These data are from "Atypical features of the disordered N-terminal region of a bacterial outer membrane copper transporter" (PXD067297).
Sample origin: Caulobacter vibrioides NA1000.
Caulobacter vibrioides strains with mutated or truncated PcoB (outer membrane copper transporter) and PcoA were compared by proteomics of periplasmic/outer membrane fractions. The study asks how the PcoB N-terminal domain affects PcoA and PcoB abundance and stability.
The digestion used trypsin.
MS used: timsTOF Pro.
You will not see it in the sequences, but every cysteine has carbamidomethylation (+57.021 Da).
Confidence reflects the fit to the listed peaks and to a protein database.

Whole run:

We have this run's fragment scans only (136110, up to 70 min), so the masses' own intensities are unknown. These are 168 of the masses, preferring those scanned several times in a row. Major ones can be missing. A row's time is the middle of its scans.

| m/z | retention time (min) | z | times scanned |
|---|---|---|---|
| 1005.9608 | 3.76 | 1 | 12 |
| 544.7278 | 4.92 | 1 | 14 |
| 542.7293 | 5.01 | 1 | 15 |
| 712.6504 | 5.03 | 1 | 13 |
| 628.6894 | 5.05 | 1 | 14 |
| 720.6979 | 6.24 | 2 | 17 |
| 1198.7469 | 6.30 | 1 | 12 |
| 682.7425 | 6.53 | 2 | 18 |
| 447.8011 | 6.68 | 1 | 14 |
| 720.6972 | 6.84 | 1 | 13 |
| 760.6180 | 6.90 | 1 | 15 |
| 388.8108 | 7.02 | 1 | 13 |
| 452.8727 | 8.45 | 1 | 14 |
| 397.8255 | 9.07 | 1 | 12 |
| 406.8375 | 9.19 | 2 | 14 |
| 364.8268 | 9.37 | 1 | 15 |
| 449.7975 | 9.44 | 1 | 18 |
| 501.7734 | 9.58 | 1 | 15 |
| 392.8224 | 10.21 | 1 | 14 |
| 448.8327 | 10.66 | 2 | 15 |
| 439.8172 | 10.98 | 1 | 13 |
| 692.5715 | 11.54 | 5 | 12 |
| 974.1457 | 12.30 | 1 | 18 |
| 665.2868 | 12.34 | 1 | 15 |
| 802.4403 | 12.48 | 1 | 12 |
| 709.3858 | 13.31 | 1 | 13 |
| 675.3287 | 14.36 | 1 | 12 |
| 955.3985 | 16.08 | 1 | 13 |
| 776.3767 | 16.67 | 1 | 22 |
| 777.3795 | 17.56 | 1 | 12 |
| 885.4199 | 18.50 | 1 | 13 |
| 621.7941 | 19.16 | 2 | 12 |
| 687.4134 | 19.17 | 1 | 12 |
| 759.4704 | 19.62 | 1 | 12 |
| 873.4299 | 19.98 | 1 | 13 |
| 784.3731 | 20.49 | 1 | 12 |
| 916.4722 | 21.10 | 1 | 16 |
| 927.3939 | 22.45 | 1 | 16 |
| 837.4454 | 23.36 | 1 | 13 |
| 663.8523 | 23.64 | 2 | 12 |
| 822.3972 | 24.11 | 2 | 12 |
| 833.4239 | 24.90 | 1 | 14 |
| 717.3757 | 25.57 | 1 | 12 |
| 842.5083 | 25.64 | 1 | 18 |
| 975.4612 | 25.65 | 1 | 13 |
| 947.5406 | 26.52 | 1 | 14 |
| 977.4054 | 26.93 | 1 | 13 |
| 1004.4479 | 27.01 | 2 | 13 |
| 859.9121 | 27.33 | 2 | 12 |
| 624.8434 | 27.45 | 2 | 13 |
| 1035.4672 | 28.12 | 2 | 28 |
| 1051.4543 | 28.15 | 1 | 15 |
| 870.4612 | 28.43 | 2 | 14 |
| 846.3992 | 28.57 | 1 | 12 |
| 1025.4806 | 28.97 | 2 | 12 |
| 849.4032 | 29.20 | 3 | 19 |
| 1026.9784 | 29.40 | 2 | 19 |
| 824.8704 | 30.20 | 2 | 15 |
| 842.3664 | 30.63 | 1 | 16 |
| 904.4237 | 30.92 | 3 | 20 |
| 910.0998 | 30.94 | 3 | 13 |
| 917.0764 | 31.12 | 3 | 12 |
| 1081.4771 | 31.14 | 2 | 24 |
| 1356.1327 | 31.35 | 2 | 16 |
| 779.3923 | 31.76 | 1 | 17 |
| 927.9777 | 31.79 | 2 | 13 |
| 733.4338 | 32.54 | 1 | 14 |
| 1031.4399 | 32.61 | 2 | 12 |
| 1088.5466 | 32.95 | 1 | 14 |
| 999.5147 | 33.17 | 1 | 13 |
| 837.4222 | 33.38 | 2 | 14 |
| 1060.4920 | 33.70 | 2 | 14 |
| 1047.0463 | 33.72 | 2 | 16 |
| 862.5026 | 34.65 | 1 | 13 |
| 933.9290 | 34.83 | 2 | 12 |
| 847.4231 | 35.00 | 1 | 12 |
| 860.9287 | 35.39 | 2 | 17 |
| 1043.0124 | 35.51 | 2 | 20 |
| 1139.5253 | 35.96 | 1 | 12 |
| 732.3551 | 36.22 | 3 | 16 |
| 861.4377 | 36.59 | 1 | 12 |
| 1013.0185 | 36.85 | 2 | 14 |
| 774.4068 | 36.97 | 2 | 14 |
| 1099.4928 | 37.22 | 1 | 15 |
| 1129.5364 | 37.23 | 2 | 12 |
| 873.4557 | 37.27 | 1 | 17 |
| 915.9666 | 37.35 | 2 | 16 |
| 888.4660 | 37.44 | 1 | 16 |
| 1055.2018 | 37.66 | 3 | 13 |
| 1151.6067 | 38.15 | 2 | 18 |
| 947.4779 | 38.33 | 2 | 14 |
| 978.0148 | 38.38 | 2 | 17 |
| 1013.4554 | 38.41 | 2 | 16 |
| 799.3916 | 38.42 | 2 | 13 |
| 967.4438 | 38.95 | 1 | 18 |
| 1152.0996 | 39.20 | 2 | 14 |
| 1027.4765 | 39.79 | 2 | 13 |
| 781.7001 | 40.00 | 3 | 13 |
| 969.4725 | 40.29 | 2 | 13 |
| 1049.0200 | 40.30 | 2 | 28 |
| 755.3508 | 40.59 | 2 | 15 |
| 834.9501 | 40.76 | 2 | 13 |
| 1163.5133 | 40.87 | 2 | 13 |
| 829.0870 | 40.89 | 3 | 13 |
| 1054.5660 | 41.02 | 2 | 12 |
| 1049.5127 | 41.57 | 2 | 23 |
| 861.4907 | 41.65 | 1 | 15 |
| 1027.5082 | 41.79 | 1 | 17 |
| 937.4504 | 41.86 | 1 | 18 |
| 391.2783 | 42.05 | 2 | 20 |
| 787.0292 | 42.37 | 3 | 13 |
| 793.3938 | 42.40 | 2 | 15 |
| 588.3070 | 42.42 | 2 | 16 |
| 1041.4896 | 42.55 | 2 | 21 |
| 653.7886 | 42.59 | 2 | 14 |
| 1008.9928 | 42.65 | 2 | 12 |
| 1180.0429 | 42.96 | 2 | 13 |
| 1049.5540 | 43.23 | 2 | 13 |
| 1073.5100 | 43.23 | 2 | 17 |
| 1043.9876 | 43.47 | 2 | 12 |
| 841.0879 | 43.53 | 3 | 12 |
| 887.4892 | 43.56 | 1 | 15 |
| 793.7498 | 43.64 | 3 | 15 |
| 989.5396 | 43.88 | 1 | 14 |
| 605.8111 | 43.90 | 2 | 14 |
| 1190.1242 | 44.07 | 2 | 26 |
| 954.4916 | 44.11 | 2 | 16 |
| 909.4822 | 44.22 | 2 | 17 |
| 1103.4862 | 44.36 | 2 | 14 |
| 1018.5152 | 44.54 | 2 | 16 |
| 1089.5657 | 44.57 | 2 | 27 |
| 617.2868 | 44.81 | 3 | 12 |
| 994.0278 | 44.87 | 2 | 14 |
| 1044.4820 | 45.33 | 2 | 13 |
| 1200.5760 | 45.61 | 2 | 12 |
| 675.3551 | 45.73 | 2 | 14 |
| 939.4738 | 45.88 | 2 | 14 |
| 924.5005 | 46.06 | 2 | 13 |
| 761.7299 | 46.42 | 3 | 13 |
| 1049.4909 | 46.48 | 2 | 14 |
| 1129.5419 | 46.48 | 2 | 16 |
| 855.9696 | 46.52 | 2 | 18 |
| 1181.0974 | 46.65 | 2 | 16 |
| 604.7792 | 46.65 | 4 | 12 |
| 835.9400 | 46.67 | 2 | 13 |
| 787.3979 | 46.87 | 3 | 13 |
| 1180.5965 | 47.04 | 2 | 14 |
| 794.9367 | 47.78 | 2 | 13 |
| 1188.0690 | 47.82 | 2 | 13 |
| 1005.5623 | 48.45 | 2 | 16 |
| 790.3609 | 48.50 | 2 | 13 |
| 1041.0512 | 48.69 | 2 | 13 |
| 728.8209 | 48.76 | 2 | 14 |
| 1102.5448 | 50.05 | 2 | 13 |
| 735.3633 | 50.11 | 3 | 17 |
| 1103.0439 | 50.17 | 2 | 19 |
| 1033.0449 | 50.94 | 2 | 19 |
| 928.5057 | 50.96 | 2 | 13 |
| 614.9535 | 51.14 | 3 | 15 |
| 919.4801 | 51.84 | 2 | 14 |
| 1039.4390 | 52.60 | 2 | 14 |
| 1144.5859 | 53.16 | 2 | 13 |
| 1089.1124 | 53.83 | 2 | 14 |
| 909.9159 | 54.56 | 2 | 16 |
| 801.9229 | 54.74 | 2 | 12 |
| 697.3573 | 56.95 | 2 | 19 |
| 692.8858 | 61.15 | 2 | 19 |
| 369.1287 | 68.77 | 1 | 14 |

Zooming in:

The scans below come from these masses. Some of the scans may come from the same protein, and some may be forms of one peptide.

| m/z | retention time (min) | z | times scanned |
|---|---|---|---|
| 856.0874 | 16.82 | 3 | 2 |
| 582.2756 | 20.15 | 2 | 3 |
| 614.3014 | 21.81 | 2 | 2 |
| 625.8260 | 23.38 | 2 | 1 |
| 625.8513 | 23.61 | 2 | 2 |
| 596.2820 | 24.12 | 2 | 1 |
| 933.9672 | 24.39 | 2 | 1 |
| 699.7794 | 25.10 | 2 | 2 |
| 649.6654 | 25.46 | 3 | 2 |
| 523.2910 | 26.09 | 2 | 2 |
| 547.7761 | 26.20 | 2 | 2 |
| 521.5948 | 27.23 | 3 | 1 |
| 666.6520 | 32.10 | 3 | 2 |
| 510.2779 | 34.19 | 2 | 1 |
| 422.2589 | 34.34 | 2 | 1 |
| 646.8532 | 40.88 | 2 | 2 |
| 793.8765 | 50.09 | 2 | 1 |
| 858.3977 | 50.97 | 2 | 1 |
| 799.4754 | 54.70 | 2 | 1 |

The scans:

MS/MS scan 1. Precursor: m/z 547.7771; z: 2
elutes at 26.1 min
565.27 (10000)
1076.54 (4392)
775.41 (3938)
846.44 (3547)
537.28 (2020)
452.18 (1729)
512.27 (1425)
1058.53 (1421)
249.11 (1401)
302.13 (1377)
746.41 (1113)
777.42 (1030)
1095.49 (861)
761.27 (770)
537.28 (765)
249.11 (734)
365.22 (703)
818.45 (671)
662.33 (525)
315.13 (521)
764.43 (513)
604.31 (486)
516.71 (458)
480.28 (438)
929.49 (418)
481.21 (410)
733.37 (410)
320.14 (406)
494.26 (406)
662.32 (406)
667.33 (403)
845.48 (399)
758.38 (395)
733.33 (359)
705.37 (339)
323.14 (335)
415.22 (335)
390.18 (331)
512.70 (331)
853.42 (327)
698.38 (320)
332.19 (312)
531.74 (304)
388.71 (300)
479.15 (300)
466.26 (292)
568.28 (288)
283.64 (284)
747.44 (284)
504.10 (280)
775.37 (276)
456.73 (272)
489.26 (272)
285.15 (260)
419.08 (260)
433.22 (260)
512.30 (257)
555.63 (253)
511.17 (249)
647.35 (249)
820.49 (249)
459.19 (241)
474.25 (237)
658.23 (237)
Fragment assignments:
249.11 → y2 +TE
320.14 → y3 +A
433.22 → y4 +L
323.14 → b3 +HGQ
452.18 → b4 +E
565.27 → b5 +I
662.33 → b6 +P
775.41 → b7 +L
846.44 → b8 +A
474.25 → b9^2 +T
302.13 → y3-18
415.22 → y4-18
512.27 → y5-18
758.38 → b7-17
929.49 → b9-18
537.28 → a5
818.45 → a8
315.13 → int(GQE)
Call: HGQEIPLATE
Probability correct: 0.99

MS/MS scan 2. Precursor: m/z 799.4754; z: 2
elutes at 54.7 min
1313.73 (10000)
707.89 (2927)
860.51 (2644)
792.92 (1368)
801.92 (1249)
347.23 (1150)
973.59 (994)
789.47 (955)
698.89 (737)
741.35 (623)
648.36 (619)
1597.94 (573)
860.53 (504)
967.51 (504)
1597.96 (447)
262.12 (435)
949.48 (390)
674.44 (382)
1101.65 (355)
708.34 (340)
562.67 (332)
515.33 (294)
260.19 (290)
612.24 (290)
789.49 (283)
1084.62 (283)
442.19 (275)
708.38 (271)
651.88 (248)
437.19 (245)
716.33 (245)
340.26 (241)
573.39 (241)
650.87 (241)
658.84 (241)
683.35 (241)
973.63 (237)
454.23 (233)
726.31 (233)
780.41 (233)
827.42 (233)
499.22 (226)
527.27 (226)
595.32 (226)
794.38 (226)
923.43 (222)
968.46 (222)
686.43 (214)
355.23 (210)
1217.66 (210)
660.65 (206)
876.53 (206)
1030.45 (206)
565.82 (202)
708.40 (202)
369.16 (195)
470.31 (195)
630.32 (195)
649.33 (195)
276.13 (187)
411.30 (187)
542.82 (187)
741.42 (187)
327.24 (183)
Fragment assignments:
515.33 → y5
565.82 → y12^2
650.87 → y14^2 +LG
411.30 → b4
1597.94 → p
Call: LAILGPGTGFGVAGLVR
Probability correct: 0.55

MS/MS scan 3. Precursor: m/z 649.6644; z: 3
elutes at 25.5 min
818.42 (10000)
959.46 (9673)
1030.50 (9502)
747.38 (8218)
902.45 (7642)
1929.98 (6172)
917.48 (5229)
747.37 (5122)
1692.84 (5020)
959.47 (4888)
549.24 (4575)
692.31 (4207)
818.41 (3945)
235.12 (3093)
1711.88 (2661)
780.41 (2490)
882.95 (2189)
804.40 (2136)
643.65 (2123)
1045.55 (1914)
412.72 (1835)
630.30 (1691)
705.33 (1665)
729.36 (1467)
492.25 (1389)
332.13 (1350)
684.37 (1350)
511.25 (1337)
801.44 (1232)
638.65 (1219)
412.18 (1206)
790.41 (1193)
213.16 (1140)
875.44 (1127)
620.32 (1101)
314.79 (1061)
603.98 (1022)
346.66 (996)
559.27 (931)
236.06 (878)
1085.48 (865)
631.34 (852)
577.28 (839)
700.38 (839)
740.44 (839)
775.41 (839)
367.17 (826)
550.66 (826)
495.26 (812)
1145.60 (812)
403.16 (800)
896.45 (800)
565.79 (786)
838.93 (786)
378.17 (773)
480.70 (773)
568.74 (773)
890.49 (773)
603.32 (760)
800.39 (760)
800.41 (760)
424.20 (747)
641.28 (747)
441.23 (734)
Fragment assignments:
577.28 → y5
692.31 → y6 +D
346.66 → y6^2
902.45 → y8 +PI
959.47 → y9 +G
1030.50 → y10 +A
603.98 → y18^3
235.12 → b2 +HP
549.24 → b5 +DQA
747.38 → b7 +VV
818.42 → b8 +A
917.48 → b9 +V
1045.55 → b11 +AG
1692.84 → b17
332.13 → b3-18
630.30 → b6-18
729.36 → b7-18
800.41 → b8-18
412.18 → int(PDQA)
Call: HPDQAVVAVAGPIDHGQVH
Probability correct: 0.99

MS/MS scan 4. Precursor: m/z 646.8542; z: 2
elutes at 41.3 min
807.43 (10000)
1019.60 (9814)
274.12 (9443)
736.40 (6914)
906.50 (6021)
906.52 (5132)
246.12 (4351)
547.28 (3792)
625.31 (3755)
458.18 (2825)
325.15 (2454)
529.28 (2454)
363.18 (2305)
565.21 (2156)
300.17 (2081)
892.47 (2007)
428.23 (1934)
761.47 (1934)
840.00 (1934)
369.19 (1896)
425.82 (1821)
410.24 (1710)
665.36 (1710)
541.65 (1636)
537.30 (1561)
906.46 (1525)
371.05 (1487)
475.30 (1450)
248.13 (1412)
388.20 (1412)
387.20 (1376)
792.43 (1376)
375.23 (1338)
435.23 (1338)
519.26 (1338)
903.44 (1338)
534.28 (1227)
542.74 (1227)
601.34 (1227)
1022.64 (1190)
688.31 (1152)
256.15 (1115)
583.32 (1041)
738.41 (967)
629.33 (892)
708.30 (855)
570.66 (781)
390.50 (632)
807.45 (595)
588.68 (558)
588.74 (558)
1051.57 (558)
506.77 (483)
Fragment assignments:
537.30 → y4
665.36 → y5 +Q
736.40 → y6 +A
807.43 → y7 +A
906.50 → y8 +V
1019.60 → y9 +L
274.12 → b2 +SW
387.20 → b3 +L
369.19 → b3-18
246.12 → a2
519.26 → int(QYIN)
Call: SWLVAAQYINK
Probability correct: 0.99

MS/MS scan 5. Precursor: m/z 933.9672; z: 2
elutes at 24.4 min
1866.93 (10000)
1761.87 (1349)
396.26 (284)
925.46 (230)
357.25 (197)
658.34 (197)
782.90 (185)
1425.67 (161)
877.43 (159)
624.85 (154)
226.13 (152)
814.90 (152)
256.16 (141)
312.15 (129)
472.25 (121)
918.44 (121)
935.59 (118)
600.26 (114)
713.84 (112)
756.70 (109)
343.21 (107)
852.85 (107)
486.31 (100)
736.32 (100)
Fragment assignments:
357.25 → y3 +PIK
658.34 → y6 +GDE
1425.67 → y13
877.43 → y16^2 +QSL
918.44 → b9
925.46 → p-17^2
1866.93 → p
Call: IQSLTSGCAYKGDEPIK
Probability correct: 0.85

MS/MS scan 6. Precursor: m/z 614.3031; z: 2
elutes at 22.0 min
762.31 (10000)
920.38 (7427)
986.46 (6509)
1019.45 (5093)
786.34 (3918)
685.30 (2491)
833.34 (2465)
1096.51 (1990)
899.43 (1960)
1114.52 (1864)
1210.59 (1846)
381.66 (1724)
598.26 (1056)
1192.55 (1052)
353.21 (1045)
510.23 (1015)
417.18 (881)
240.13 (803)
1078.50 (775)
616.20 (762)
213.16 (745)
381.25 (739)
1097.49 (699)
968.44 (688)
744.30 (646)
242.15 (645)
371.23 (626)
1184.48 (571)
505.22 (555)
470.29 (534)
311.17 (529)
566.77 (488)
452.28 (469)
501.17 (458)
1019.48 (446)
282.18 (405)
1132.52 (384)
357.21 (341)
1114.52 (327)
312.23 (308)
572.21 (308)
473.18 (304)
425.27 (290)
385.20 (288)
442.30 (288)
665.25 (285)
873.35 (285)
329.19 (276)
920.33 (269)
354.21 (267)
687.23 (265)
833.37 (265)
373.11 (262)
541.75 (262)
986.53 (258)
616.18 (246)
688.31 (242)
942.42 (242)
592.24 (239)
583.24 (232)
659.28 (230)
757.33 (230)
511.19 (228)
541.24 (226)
Fragment assignments:
541.24 → y4
598.26 → y5 +G
685.30 → y6 +S
786.34 → y7 +T
899.43 → y8 +L
986.46 → y9 +S
1114.52 → y10 +Q
242.15 → b2 +IQ
968.44 → y9-18
1096.51 → y10-18
1097.49 → y10-17
311.17 → b3-18
Call: IQSLTSGCAYK
Probability correct: 0.99

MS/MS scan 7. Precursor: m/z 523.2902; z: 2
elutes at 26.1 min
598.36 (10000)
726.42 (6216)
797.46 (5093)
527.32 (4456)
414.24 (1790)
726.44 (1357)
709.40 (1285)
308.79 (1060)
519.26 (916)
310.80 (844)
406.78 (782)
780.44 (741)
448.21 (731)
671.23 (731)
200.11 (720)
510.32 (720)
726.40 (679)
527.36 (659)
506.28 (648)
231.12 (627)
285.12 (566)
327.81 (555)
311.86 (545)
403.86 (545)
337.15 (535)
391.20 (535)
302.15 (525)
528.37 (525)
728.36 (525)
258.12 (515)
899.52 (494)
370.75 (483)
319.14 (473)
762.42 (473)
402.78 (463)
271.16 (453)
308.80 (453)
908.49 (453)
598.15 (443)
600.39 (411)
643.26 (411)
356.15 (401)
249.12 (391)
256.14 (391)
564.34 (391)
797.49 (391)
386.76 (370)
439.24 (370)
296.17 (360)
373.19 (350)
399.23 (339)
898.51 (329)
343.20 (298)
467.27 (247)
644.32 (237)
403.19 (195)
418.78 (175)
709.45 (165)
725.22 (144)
Fragment assignments:
414.24 → y4
527.32 → y5 +L
598.36 → y6 +A
726.42 → y7 +Q
797.46 → y8 +A
898.51 → y9 +T
249.12 → b2 +FT
448.21 → b4 +AQ
519.26 → b5 +A
709.40 → y7-17
780.44 → y8-17
302.15 → b3-18
Call: FTAQALAAPR
Probability correct: 0.99

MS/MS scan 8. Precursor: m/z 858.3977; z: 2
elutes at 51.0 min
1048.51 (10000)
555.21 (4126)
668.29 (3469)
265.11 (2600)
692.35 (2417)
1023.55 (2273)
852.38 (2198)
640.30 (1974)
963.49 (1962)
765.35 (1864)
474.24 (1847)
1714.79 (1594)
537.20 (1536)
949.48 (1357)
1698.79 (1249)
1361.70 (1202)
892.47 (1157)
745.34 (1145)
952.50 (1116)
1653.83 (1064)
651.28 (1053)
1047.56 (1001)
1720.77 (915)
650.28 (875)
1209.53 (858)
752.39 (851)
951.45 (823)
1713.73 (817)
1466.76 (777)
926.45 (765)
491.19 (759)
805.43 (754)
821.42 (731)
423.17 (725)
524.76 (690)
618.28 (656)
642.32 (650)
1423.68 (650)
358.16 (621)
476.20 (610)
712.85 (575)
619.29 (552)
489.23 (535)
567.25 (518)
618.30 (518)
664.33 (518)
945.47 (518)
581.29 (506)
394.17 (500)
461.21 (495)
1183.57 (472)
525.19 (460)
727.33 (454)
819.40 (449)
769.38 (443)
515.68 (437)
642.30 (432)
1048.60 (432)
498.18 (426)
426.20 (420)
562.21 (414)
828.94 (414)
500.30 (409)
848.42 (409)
Fragment assignments:
476.20 → y4
618.28 → y6 +AA
852.38 → y8 +SF
1048.51 → y10 +PV
524.76 → y10^2
581.29 → y11^2 +L
1423.68 → y13 +FD
555.21 → b4
668.29 → b5 +L
765.35 → b6 +P
951.45 → b8 +VS
537.20 → b4-18
650.28 → b5-18
265.11 → a2
Call: EYFDLPVSFAAGEDR
Probability correct: 0.99

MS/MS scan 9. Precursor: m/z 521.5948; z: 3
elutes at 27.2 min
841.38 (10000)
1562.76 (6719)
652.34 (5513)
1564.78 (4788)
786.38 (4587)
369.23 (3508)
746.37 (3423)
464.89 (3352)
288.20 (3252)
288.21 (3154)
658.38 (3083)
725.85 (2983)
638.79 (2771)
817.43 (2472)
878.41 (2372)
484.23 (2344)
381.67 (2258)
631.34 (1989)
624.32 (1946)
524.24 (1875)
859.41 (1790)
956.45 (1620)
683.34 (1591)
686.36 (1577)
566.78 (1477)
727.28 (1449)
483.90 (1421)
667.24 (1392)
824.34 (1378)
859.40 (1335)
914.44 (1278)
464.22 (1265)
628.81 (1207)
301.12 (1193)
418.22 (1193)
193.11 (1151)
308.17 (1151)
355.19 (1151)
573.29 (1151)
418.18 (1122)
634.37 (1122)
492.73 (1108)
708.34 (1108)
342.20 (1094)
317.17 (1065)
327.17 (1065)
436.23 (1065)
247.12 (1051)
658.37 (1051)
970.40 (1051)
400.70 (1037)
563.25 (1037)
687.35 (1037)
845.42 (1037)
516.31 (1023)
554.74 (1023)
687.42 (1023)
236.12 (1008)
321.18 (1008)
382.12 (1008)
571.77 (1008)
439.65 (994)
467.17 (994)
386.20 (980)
Fragment assignments:
288.21 → y2 +LR
516.31 → y4 +LD
631.34 → y5 +D
746.37 → y6 +D
571.77 → y9^2 +QHM
464.89 → y11^3 +HL
483.90 → y12^3 +G
308.17 → b3 +LGH
686.36 → b6 +LQH
817.43 → b7 +M
524.24 → b9^2 +DD
386.20 → y3-17
859.40 → y7-18
563.25 → y9-17^2
400.70 → b7-17^2
914.44 → b8-18
658.38 → a6
Call: LGHLQHMDDLDLR
Probability correct: 0.99

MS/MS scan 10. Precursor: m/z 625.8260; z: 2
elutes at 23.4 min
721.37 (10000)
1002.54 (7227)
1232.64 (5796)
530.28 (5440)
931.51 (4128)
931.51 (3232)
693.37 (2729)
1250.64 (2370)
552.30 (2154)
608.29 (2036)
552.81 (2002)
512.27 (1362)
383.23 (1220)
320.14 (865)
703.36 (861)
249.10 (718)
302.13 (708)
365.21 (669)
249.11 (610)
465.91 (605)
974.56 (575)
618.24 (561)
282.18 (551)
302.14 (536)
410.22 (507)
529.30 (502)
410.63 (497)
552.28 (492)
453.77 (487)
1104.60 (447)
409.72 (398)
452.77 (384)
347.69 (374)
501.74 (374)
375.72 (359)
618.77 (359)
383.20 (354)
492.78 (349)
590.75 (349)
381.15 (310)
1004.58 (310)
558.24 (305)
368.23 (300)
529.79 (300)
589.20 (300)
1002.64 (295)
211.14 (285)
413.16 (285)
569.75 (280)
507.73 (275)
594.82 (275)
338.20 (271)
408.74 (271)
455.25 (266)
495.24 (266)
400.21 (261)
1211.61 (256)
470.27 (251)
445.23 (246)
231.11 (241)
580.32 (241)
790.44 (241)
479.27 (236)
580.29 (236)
Relative to scan 1, this peptide measures about 156.10 Da heavier. The peaks in common include that scan's y2 and y3. Moved by the same mass, divided by the ion's charge: that scan's b4 to 608.29 (b5 here), b5 to 721.37 (b6 here), b7 to 931.51 (b8 here), b8 to 1002.54 (b9 here), b9^2 to 552.30 (b10^2 here).
Fragment assignments:
249.11 → y2 +TE
320.14 → y3 +A
530.28 → y5 +PL
608.29 → b5
721.37 → b6 +I
409.72 → b7^2 +P
931.51 → b8 +L
1002.54 → b9 +A
552.30 → b10^2 +T
302.13 → y3-18
512.27 → y5-18
703.36 → b6-18
580.29 → a5
693.37 → a6
974.56 → a9
383.23 → int(PLAT)
Call: RHGQEIPLATE
Probability correct: 0.99

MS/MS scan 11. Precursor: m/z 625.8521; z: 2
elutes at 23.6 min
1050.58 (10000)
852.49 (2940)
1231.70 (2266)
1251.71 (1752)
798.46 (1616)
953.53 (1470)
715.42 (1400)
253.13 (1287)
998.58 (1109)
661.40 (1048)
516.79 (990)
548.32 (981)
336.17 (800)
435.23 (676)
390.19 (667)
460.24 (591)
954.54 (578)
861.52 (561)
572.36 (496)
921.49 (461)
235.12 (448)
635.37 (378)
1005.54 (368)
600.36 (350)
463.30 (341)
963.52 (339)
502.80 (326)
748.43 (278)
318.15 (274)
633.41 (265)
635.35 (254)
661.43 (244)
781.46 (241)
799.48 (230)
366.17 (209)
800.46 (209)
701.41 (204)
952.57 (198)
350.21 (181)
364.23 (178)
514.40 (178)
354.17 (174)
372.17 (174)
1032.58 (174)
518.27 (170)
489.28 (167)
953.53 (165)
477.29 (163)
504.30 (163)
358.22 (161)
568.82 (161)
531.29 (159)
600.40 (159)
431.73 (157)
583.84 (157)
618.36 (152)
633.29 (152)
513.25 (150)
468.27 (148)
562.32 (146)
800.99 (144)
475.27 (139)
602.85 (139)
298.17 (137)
Fragment assignments:
253.13 → y2 +PH
390.19 → y3 +H
715.42 → y6 +VIL
358.22 → y6^2
852.49 → y7 +H
953.53 → y8 +T
1050.58 → y9 +P
298.17 → b3 +SIP
635.35 → b6 +THV
748.43 → b7 +I
861.52 → b8 +L
998.58 → b9 +H
548.32 → b10^2 +P
1032.58 → y9-18
516.79 → y9-18^2
518.27 → b5-18
336.17 → int(PTH)
364.23 → int(ILH)
435.23 → int(PTHV)
463.30 → int(HVIL)
661.40 → int(PTHVIL)
Call: SIPTHVILHPH
Probability correct: 0.99

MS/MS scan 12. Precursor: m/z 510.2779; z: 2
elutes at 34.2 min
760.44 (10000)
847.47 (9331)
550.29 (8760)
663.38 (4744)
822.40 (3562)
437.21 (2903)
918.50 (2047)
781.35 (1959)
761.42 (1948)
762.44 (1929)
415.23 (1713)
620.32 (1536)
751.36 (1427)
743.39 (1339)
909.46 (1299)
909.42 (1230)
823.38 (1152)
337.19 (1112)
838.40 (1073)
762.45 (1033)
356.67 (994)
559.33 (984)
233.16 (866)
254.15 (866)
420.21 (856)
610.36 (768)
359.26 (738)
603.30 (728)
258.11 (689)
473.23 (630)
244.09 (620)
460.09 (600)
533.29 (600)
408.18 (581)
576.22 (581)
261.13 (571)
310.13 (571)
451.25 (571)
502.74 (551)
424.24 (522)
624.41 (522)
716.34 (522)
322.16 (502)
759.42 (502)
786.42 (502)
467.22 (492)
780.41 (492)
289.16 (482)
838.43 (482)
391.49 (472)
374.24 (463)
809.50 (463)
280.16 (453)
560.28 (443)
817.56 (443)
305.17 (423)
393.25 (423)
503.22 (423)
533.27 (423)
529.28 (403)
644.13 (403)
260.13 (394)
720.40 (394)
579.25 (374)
Fragment assignments:
437.21 → y3 +FDR
550.29 → y4 +L
663.38 → y5 +L
760.44 → y6 +P
847.47 → y7 +S
424.24 → y7^2
918.50 → y8 +A
533.27 → y4-17
415.23 → y7-18^2
451.25 → y8-17^2
374.24 → int(LLF)
Call: TASPLLFDR
Probability correct: 0.99

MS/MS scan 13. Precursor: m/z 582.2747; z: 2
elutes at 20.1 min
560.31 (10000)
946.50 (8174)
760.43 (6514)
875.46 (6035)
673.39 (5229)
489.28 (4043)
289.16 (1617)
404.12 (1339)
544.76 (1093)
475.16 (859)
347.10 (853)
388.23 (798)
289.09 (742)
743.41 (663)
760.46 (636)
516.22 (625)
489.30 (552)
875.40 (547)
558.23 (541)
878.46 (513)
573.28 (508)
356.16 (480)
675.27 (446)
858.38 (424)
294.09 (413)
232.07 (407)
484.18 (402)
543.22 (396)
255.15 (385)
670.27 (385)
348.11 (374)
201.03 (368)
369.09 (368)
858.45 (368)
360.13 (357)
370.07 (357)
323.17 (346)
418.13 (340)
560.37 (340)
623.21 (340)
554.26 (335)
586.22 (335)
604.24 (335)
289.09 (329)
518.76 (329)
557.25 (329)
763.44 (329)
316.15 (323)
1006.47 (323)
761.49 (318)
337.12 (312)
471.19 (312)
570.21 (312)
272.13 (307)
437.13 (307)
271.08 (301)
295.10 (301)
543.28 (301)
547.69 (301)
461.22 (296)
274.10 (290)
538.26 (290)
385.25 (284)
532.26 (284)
Fragment assignments:
289.16 → y2 +NR
388.23 → y3 +V
489.28 → y4 +T
560.31 → y5 +A
673.39 → y6 +L
760.43 → y7 +S
875.46 → y8 +D
946.50 → y9 +A
404.12 → b4
604.24 → b6 +SL
675.27 → b7 +A
875.40 → b9 +TV
272.13 → y2-17
743.41 → y7-17
858.45 → y8-17
544.76 → y10-18^2
271.08 → b3-18
586.22 → b6-18
573.28 → p-18^2
274.10 → int(ADS)
316.15 → int(DSL)
385.25 → int(LATV)
Call: GCADSLATVNR
Probability correct: 0.99

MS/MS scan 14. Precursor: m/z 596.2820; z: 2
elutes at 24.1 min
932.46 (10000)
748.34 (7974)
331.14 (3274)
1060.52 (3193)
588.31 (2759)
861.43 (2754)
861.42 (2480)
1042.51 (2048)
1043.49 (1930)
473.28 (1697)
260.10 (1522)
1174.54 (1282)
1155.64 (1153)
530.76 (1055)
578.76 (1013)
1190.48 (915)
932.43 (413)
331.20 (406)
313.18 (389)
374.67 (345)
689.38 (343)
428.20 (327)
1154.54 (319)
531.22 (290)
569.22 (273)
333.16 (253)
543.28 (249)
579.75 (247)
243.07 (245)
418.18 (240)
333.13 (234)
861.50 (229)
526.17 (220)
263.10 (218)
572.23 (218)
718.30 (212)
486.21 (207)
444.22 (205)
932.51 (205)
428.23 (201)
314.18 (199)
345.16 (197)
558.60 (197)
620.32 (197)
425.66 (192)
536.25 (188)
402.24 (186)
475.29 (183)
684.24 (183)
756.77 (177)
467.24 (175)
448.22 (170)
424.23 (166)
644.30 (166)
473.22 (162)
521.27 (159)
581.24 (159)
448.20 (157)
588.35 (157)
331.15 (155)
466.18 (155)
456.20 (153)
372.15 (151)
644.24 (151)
Fragment assignments:
331.20 → y3 +GVR
402.24 → y4 +A
473.28 → y5 +A
588.31 → y6 +D
748.34 → y7 +C
374.67 → y7^2
861.43 → y8 +L
932.46 → y9 +A
1060.52 → y10 +Q
530.76 → y10^2
260.10 → b2 +MQ
331.14 → b3 +A
444.22 → b4 +L
314.18 → y3-17
1042.51 → y10-18
1043.49 → y10-17
345.16 → int(ALC)
473.22 → int(QALC)
Call: MQALCDAAGVR
Probability correct: 0.99

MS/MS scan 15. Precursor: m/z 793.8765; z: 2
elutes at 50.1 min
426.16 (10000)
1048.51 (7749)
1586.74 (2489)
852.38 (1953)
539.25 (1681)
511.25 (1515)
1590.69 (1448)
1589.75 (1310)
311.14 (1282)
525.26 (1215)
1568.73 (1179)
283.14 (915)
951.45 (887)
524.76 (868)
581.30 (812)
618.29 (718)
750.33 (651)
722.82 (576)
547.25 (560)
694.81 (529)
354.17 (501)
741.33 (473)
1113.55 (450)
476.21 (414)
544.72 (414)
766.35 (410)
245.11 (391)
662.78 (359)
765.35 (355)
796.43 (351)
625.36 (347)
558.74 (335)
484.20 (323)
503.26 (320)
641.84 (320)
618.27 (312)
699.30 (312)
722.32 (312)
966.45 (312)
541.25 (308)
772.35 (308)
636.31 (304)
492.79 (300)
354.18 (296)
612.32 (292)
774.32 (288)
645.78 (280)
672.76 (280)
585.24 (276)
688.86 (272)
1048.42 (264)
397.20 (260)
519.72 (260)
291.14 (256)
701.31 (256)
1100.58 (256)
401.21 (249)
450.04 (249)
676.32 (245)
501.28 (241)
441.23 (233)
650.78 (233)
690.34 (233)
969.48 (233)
Relative to scan 8, this peptide measures about 129.04 Da lighter. Shared peaks include that scan's y4, y6, y8, y10, y10^2 and y11^2. Shifted by that mass: scan 8's b4 to 426.16 (b3 here), b5 to 539.25 (b4 here), b6 to 636.31 (b5 here).
Fragment assignments:
476.21 → y4
547.25 → y5 +A
618.29 → y6 +A
765.35 → y7 +F
852.38 → y8 +S
951.45 → y9 +V
1048.51 → y10 +P
524.76 → y10^2
581.30 → y11^2 +L
311.14 → b2 +YF
426.16 → b3 +D
539.25 → b4 +L
636.31 → b5 +P
969.48 → b8 +VSF
283.14 → a2
511.25 → a4
1586.74 → p
Call: YFDLPVSFAAGEDR
Probability correct: 0.99

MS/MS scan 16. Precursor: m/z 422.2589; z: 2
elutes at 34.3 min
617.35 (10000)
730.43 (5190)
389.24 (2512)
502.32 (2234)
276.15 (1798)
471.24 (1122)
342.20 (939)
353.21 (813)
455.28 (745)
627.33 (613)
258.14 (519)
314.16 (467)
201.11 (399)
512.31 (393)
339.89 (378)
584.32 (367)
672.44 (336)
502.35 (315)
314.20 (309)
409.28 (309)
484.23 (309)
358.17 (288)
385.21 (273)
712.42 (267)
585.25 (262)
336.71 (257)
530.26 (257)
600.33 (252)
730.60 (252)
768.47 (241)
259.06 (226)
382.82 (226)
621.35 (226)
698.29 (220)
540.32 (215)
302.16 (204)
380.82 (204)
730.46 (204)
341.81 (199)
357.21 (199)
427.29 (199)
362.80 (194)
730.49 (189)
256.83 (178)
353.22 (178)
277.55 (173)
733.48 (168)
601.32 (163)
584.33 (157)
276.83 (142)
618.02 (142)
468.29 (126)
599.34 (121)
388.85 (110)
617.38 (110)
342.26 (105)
Fragment assignments:
276.15 → y2 +EK
389.24 → y3 +L
502.32 → y4 +I
617.35 → y5 +D
730.43 → y6 +I
342.20 → b3 +IID
455.28 → b4 +I
258.14 → y2-18
599.34 → y5-18
712.42 → y6-18
357.21 → y6-17^2
427.29 → a4
471.24 → int(DILE)
Call: IIDILEK
Probability correct: 0.99

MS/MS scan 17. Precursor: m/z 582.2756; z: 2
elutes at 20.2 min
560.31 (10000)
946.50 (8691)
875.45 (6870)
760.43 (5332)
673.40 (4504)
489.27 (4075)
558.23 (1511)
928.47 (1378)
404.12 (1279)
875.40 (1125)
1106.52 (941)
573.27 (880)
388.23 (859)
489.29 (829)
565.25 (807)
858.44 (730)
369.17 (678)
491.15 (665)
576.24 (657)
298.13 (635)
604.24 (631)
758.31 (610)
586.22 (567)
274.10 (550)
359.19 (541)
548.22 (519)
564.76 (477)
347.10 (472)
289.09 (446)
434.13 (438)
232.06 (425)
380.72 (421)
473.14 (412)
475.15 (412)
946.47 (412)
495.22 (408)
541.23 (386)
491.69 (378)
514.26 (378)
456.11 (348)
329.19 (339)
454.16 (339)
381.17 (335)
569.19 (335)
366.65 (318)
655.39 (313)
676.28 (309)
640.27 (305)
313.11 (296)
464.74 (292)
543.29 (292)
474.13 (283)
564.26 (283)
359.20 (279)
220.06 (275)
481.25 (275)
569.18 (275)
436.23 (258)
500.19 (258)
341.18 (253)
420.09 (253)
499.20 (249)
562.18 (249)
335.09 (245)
Same precursor as scan 13 and at about the same time. Shared peaks include that scan's b9, y3, y4, y5, y6, y7, y8 and y9.
Fragment assignments:
388.23 → y3 +VNR
489.27 → y4 +T
560.31 → y5 +A
673.40 → y6 +L
760.43 → y7 +S
380.72 → y7^2
875.45 → y8 +D
946.50 → y9 +A
1106.52 → y10 +C
289.09 → b3 +GCA
404.12 → b4 +D
491.15 → b5 +S
604.24 → b6 +L
875.40 → b9 +ATV
543.29 → y5-17
655.39 → y6-18
858.44 → y8-17
928.47 → y9-18
464.74 → y9-18^2
473.14 → b5-18
586.22 → b6-18
758.31 → b8-18
576.24 → a6
573.27 → p-18^2
274.10 → int(ADS)
347.10 → int(CAD)
434.13 → int(CADS)
Call: GCADSLATVNR
Probability correct: 0.99

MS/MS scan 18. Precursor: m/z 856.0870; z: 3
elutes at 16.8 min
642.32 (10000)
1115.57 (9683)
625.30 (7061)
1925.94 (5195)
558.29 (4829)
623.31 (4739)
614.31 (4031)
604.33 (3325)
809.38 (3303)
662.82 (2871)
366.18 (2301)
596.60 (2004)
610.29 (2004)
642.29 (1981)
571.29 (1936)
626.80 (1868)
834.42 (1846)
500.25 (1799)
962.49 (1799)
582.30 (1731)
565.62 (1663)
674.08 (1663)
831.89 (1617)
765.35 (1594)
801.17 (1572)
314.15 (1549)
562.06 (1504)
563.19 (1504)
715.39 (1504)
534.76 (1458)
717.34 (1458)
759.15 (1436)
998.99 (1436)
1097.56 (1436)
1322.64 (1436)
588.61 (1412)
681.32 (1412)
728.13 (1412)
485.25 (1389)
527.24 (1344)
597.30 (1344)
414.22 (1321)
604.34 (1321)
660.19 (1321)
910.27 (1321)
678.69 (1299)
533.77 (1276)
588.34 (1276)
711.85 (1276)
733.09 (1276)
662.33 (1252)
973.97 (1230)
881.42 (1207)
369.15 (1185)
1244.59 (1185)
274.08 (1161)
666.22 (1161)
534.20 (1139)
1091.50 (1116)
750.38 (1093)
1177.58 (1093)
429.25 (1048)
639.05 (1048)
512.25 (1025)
Fragment assignments:
604.33 → y6
1115.57 → y11
558.29 → y11^2
750.38 → y15^2
962.49 → y19^2
571.29 → b6
642.32 → b7 +A
1322.64 → b14
1097.56 → y11-18
625.30 → b7-17
314.15 → int(QQG)
610.29 → int(PAQQGQ)
Call: VNAGQTAPAQQGQAQPGQTQPGTTTK with an M+1 precursor
Probability correct: 0.35
Could also be: VNAGQTAPAQQGQAQ[Deamidated]PGQTQPGTTTK (0.15)

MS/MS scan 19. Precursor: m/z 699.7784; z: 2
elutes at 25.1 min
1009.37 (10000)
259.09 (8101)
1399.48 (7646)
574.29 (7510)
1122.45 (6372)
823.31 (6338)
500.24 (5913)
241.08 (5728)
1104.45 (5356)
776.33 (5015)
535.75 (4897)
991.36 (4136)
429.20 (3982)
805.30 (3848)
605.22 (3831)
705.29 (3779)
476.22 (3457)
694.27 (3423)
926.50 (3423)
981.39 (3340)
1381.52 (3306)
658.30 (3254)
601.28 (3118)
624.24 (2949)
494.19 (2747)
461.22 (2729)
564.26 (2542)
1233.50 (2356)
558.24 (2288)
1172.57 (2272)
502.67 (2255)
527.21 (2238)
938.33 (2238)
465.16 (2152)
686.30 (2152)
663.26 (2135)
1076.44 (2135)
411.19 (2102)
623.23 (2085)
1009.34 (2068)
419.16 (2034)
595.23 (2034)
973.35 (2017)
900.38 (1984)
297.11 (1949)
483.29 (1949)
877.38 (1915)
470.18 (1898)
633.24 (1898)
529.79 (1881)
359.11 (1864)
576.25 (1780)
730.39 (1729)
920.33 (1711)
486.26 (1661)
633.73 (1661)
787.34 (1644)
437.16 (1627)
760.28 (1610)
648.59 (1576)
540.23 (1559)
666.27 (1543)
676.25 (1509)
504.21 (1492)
Fragment assignments:
461.22 → y4
576.25 → y5 +D
705.29 → y6 +E
776.33 → y7 +A
877.38 → y8 +T
465.16 → b4
623.23 → b6 +GT
694.27 → b7 +A
823.31 → b8 +E
938.33 → b9 +D
1009.37 → b10 +A
1122.45 → b11 +I
259.09 → y2-18
558.24 → y5-18
605.22 → b6-18
676.25 → b7-18
805.30 → b8-18
920.33 → b9-18
991.36 → b10-18
1104.45 → b11-18
1233.50 → b12-18
437.16 → a4
595.23 → a6
666.27 → a7
429.20 → int(EDAI)
Call: GEDYGTAEDAIEE
Probability correct: 0.99

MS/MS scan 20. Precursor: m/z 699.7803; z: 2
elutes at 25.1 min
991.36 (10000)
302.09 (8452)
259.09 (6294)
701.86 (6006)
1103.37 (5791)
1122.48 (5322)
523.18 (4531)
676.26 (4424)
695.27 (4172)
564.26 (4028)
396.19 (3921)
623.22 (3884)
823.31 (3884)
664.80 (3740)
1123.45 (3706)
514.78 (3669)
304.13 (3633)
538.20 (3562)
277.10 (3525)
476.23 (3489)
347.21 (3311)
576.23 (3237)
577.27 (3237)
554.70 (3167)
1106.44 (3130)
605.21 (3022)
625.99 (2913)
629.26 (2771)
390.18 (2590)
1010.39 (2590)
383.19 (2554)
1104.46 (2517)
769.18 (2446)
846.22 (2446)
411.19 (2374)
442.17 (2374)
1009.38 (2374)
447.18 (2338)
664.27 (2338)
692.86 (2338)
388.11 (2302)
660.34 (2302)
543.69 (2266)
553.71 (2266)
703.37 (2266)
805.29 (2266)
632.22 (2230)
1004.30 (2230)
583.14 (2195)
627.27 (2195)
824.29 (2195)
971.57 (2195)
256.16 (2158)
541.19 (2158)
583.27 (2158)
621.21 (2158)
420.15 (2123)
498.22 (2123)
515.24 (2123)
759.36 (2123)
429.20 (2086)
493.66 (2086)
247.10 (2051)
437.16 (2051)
The same precursor as scan 19 and at about the same time. The peaks in common include scan 19's b6, b8 and b10.
Fragment assignments:
390.18 → y3 +IEE
302.09 → b3 +GED
623.22 → b6 +YGT
823.31 → b8 +AE
1009.38 → b10 +DA
1122.48 → b11 +I
259.09 → y2-18
605.21 → b6-18
676.26 → b7-18
805.29 → b8-18
991.36 → b10-18
1104.46 → b11-18
429.20 → int(EDAI)
437.16 → int(DYGT)
Call: GEDYGTAEDAIEE
Probability correct: 0.75

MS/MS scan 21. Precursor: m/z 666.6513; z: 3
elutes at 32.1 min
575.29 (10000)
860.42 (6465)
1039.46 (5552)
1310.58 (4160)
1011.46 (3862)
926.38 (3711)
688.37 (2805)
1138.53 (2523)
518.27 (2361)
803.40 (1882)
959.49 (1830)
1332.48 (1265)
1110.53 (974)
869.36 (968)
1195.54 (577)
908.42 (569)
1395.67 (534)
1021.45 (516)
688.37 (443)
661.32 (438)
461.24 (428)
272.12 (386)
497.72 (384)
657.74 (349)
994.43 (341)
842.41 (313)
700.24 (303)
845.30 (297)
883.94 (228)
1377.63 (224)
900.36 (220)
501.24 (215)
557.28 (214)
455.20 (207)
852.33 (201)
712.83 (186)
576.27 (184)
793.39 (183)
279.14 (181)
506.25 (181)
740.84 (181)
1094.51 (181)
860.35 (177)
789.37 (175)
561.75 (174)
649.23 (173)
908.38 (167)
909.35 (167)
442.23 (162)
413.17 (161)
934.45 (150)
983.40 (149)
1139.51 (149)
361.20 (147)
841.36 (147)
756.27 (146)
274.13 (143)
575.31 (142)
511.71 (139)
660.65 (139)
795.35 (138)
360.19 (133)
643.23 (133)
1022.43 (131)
Fragment assignments:
360.19 → y3 +NAR
461.24 → y4 +T
518.27 → y5 +G
575.29 → y6 +G
688.37 → y7 +I
803.40 → y8 +D
860.42 → y9 +G
959.49 → y10 +V
756.27 → b8
869.36 → b9 +L
926.38 → b10 +G
1039.46 → b11 +L
1138.53 → b12 +V
1195.54 → b13 +G
1310.58 → b14 +D
740.84 → b16^2 +IG
501.24 → y5-17
557.28 → y6-18
842.41 → y9-18
852.33 → b9-17
909.35 → b10-17
1021.45 → b11-18
1022.43 → b11-17
841.36 → a9
1011.46 → a11
1110.53 → a12
660.65 → p-18^3
Call: MDGNHSGGLGLVGDIGGTNAR
Probability correct: 0.99

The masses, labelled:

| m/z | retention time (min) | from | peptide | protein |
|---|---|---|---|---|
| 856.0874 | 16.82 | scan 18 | VNAGQTAPAQQGQAQPGQTQPGTTTK with an M+1 precursor (only a guess) | Tat pathway signal sequence domain protein (A0A0H3ID02), if the peptide is right |
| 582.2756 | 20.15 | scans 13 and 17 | GCADSLATVNR | glk |
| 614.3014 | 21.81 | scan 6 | IQSLTSGCAYK | Tat pathway signal sequence domain protein (A0A0H3ID02) |
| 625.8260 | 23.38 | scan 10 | RHGQEIPLATE | glk |
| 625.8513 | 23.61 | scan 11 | SIPTHVILHPH | glk |
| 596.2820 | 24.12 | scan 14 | MQALCDAAGVR | Alanine racemase (A0A0H3CCM6) |
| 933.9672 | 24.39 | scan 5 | IQSLTSGCAYKGDEPIK | Tat pathway signal sequence domain protein (A0A0H3ID02) |
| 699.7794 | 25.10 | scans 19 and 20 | GEDYGTAEDAIEE | glk |
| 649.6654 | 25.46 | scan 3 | HPDQAVVAVAGPIDHGQVH | glk |
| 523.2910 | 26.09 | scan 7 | FTAQALAAPR | glk |
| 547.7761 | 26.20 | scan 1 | HGQEIPLATE | glk |
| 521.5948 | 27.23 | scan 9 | LGHLQHMDDLDLR | Alanine racemase (A0A0H3CCM6) |
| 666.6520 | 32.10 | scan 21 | MDGNHSGGLGLVGDIGGTNAR | glk |
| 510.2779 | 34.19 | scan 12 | TASPLLFDR | bioC |
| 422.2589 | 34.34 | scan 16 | IIDILEK | glk |
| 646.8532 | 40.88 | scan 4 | SWLVAAQYINK | DUF983 domain-containing protein (A0A0H3CCP1) |
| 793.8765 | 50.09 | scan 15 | YFDLPVSFAAGEDR | Tat pathway signal sequence domain protein (A0A0H3ID02) |
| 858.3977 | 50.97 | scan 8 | EYFDLPVSFAAGEDR | Tat pathway signal sequence domain protein (A0A0H3ID02) |
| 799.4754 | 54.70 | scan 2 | LAILGPGTGFGVAGLVR (uncertain) | glk, if the peptide is right |

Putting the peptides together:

- Scans 1, 3, 7, 10, 11, 13, 16, 17, 19 and 21: 9 peptides of Glucokinase (glk, B8GXA8). These scans cover residues 1-21, 42-54, 63-81, 109-118, 155-165, 235-245, 277-283 and 302-312 of its 331 residues. Scans 2 and 20 may belong here too.
- Scans 5, 6, 8 and 15: 4 peptides of Tat pathway signal sequence domain protein (CCNA_03909, A0A0H3ID02). These scans cover residues 97-113 and 152-166 of its 240 residues. Scan 18 may belong here too.
- Scans 9 and 14: 2 peptides of Alanine racemase (CCNA_03204, A0A0H3CCM6). These scans cover residues 34-44 and 178-190 of its 402 residues.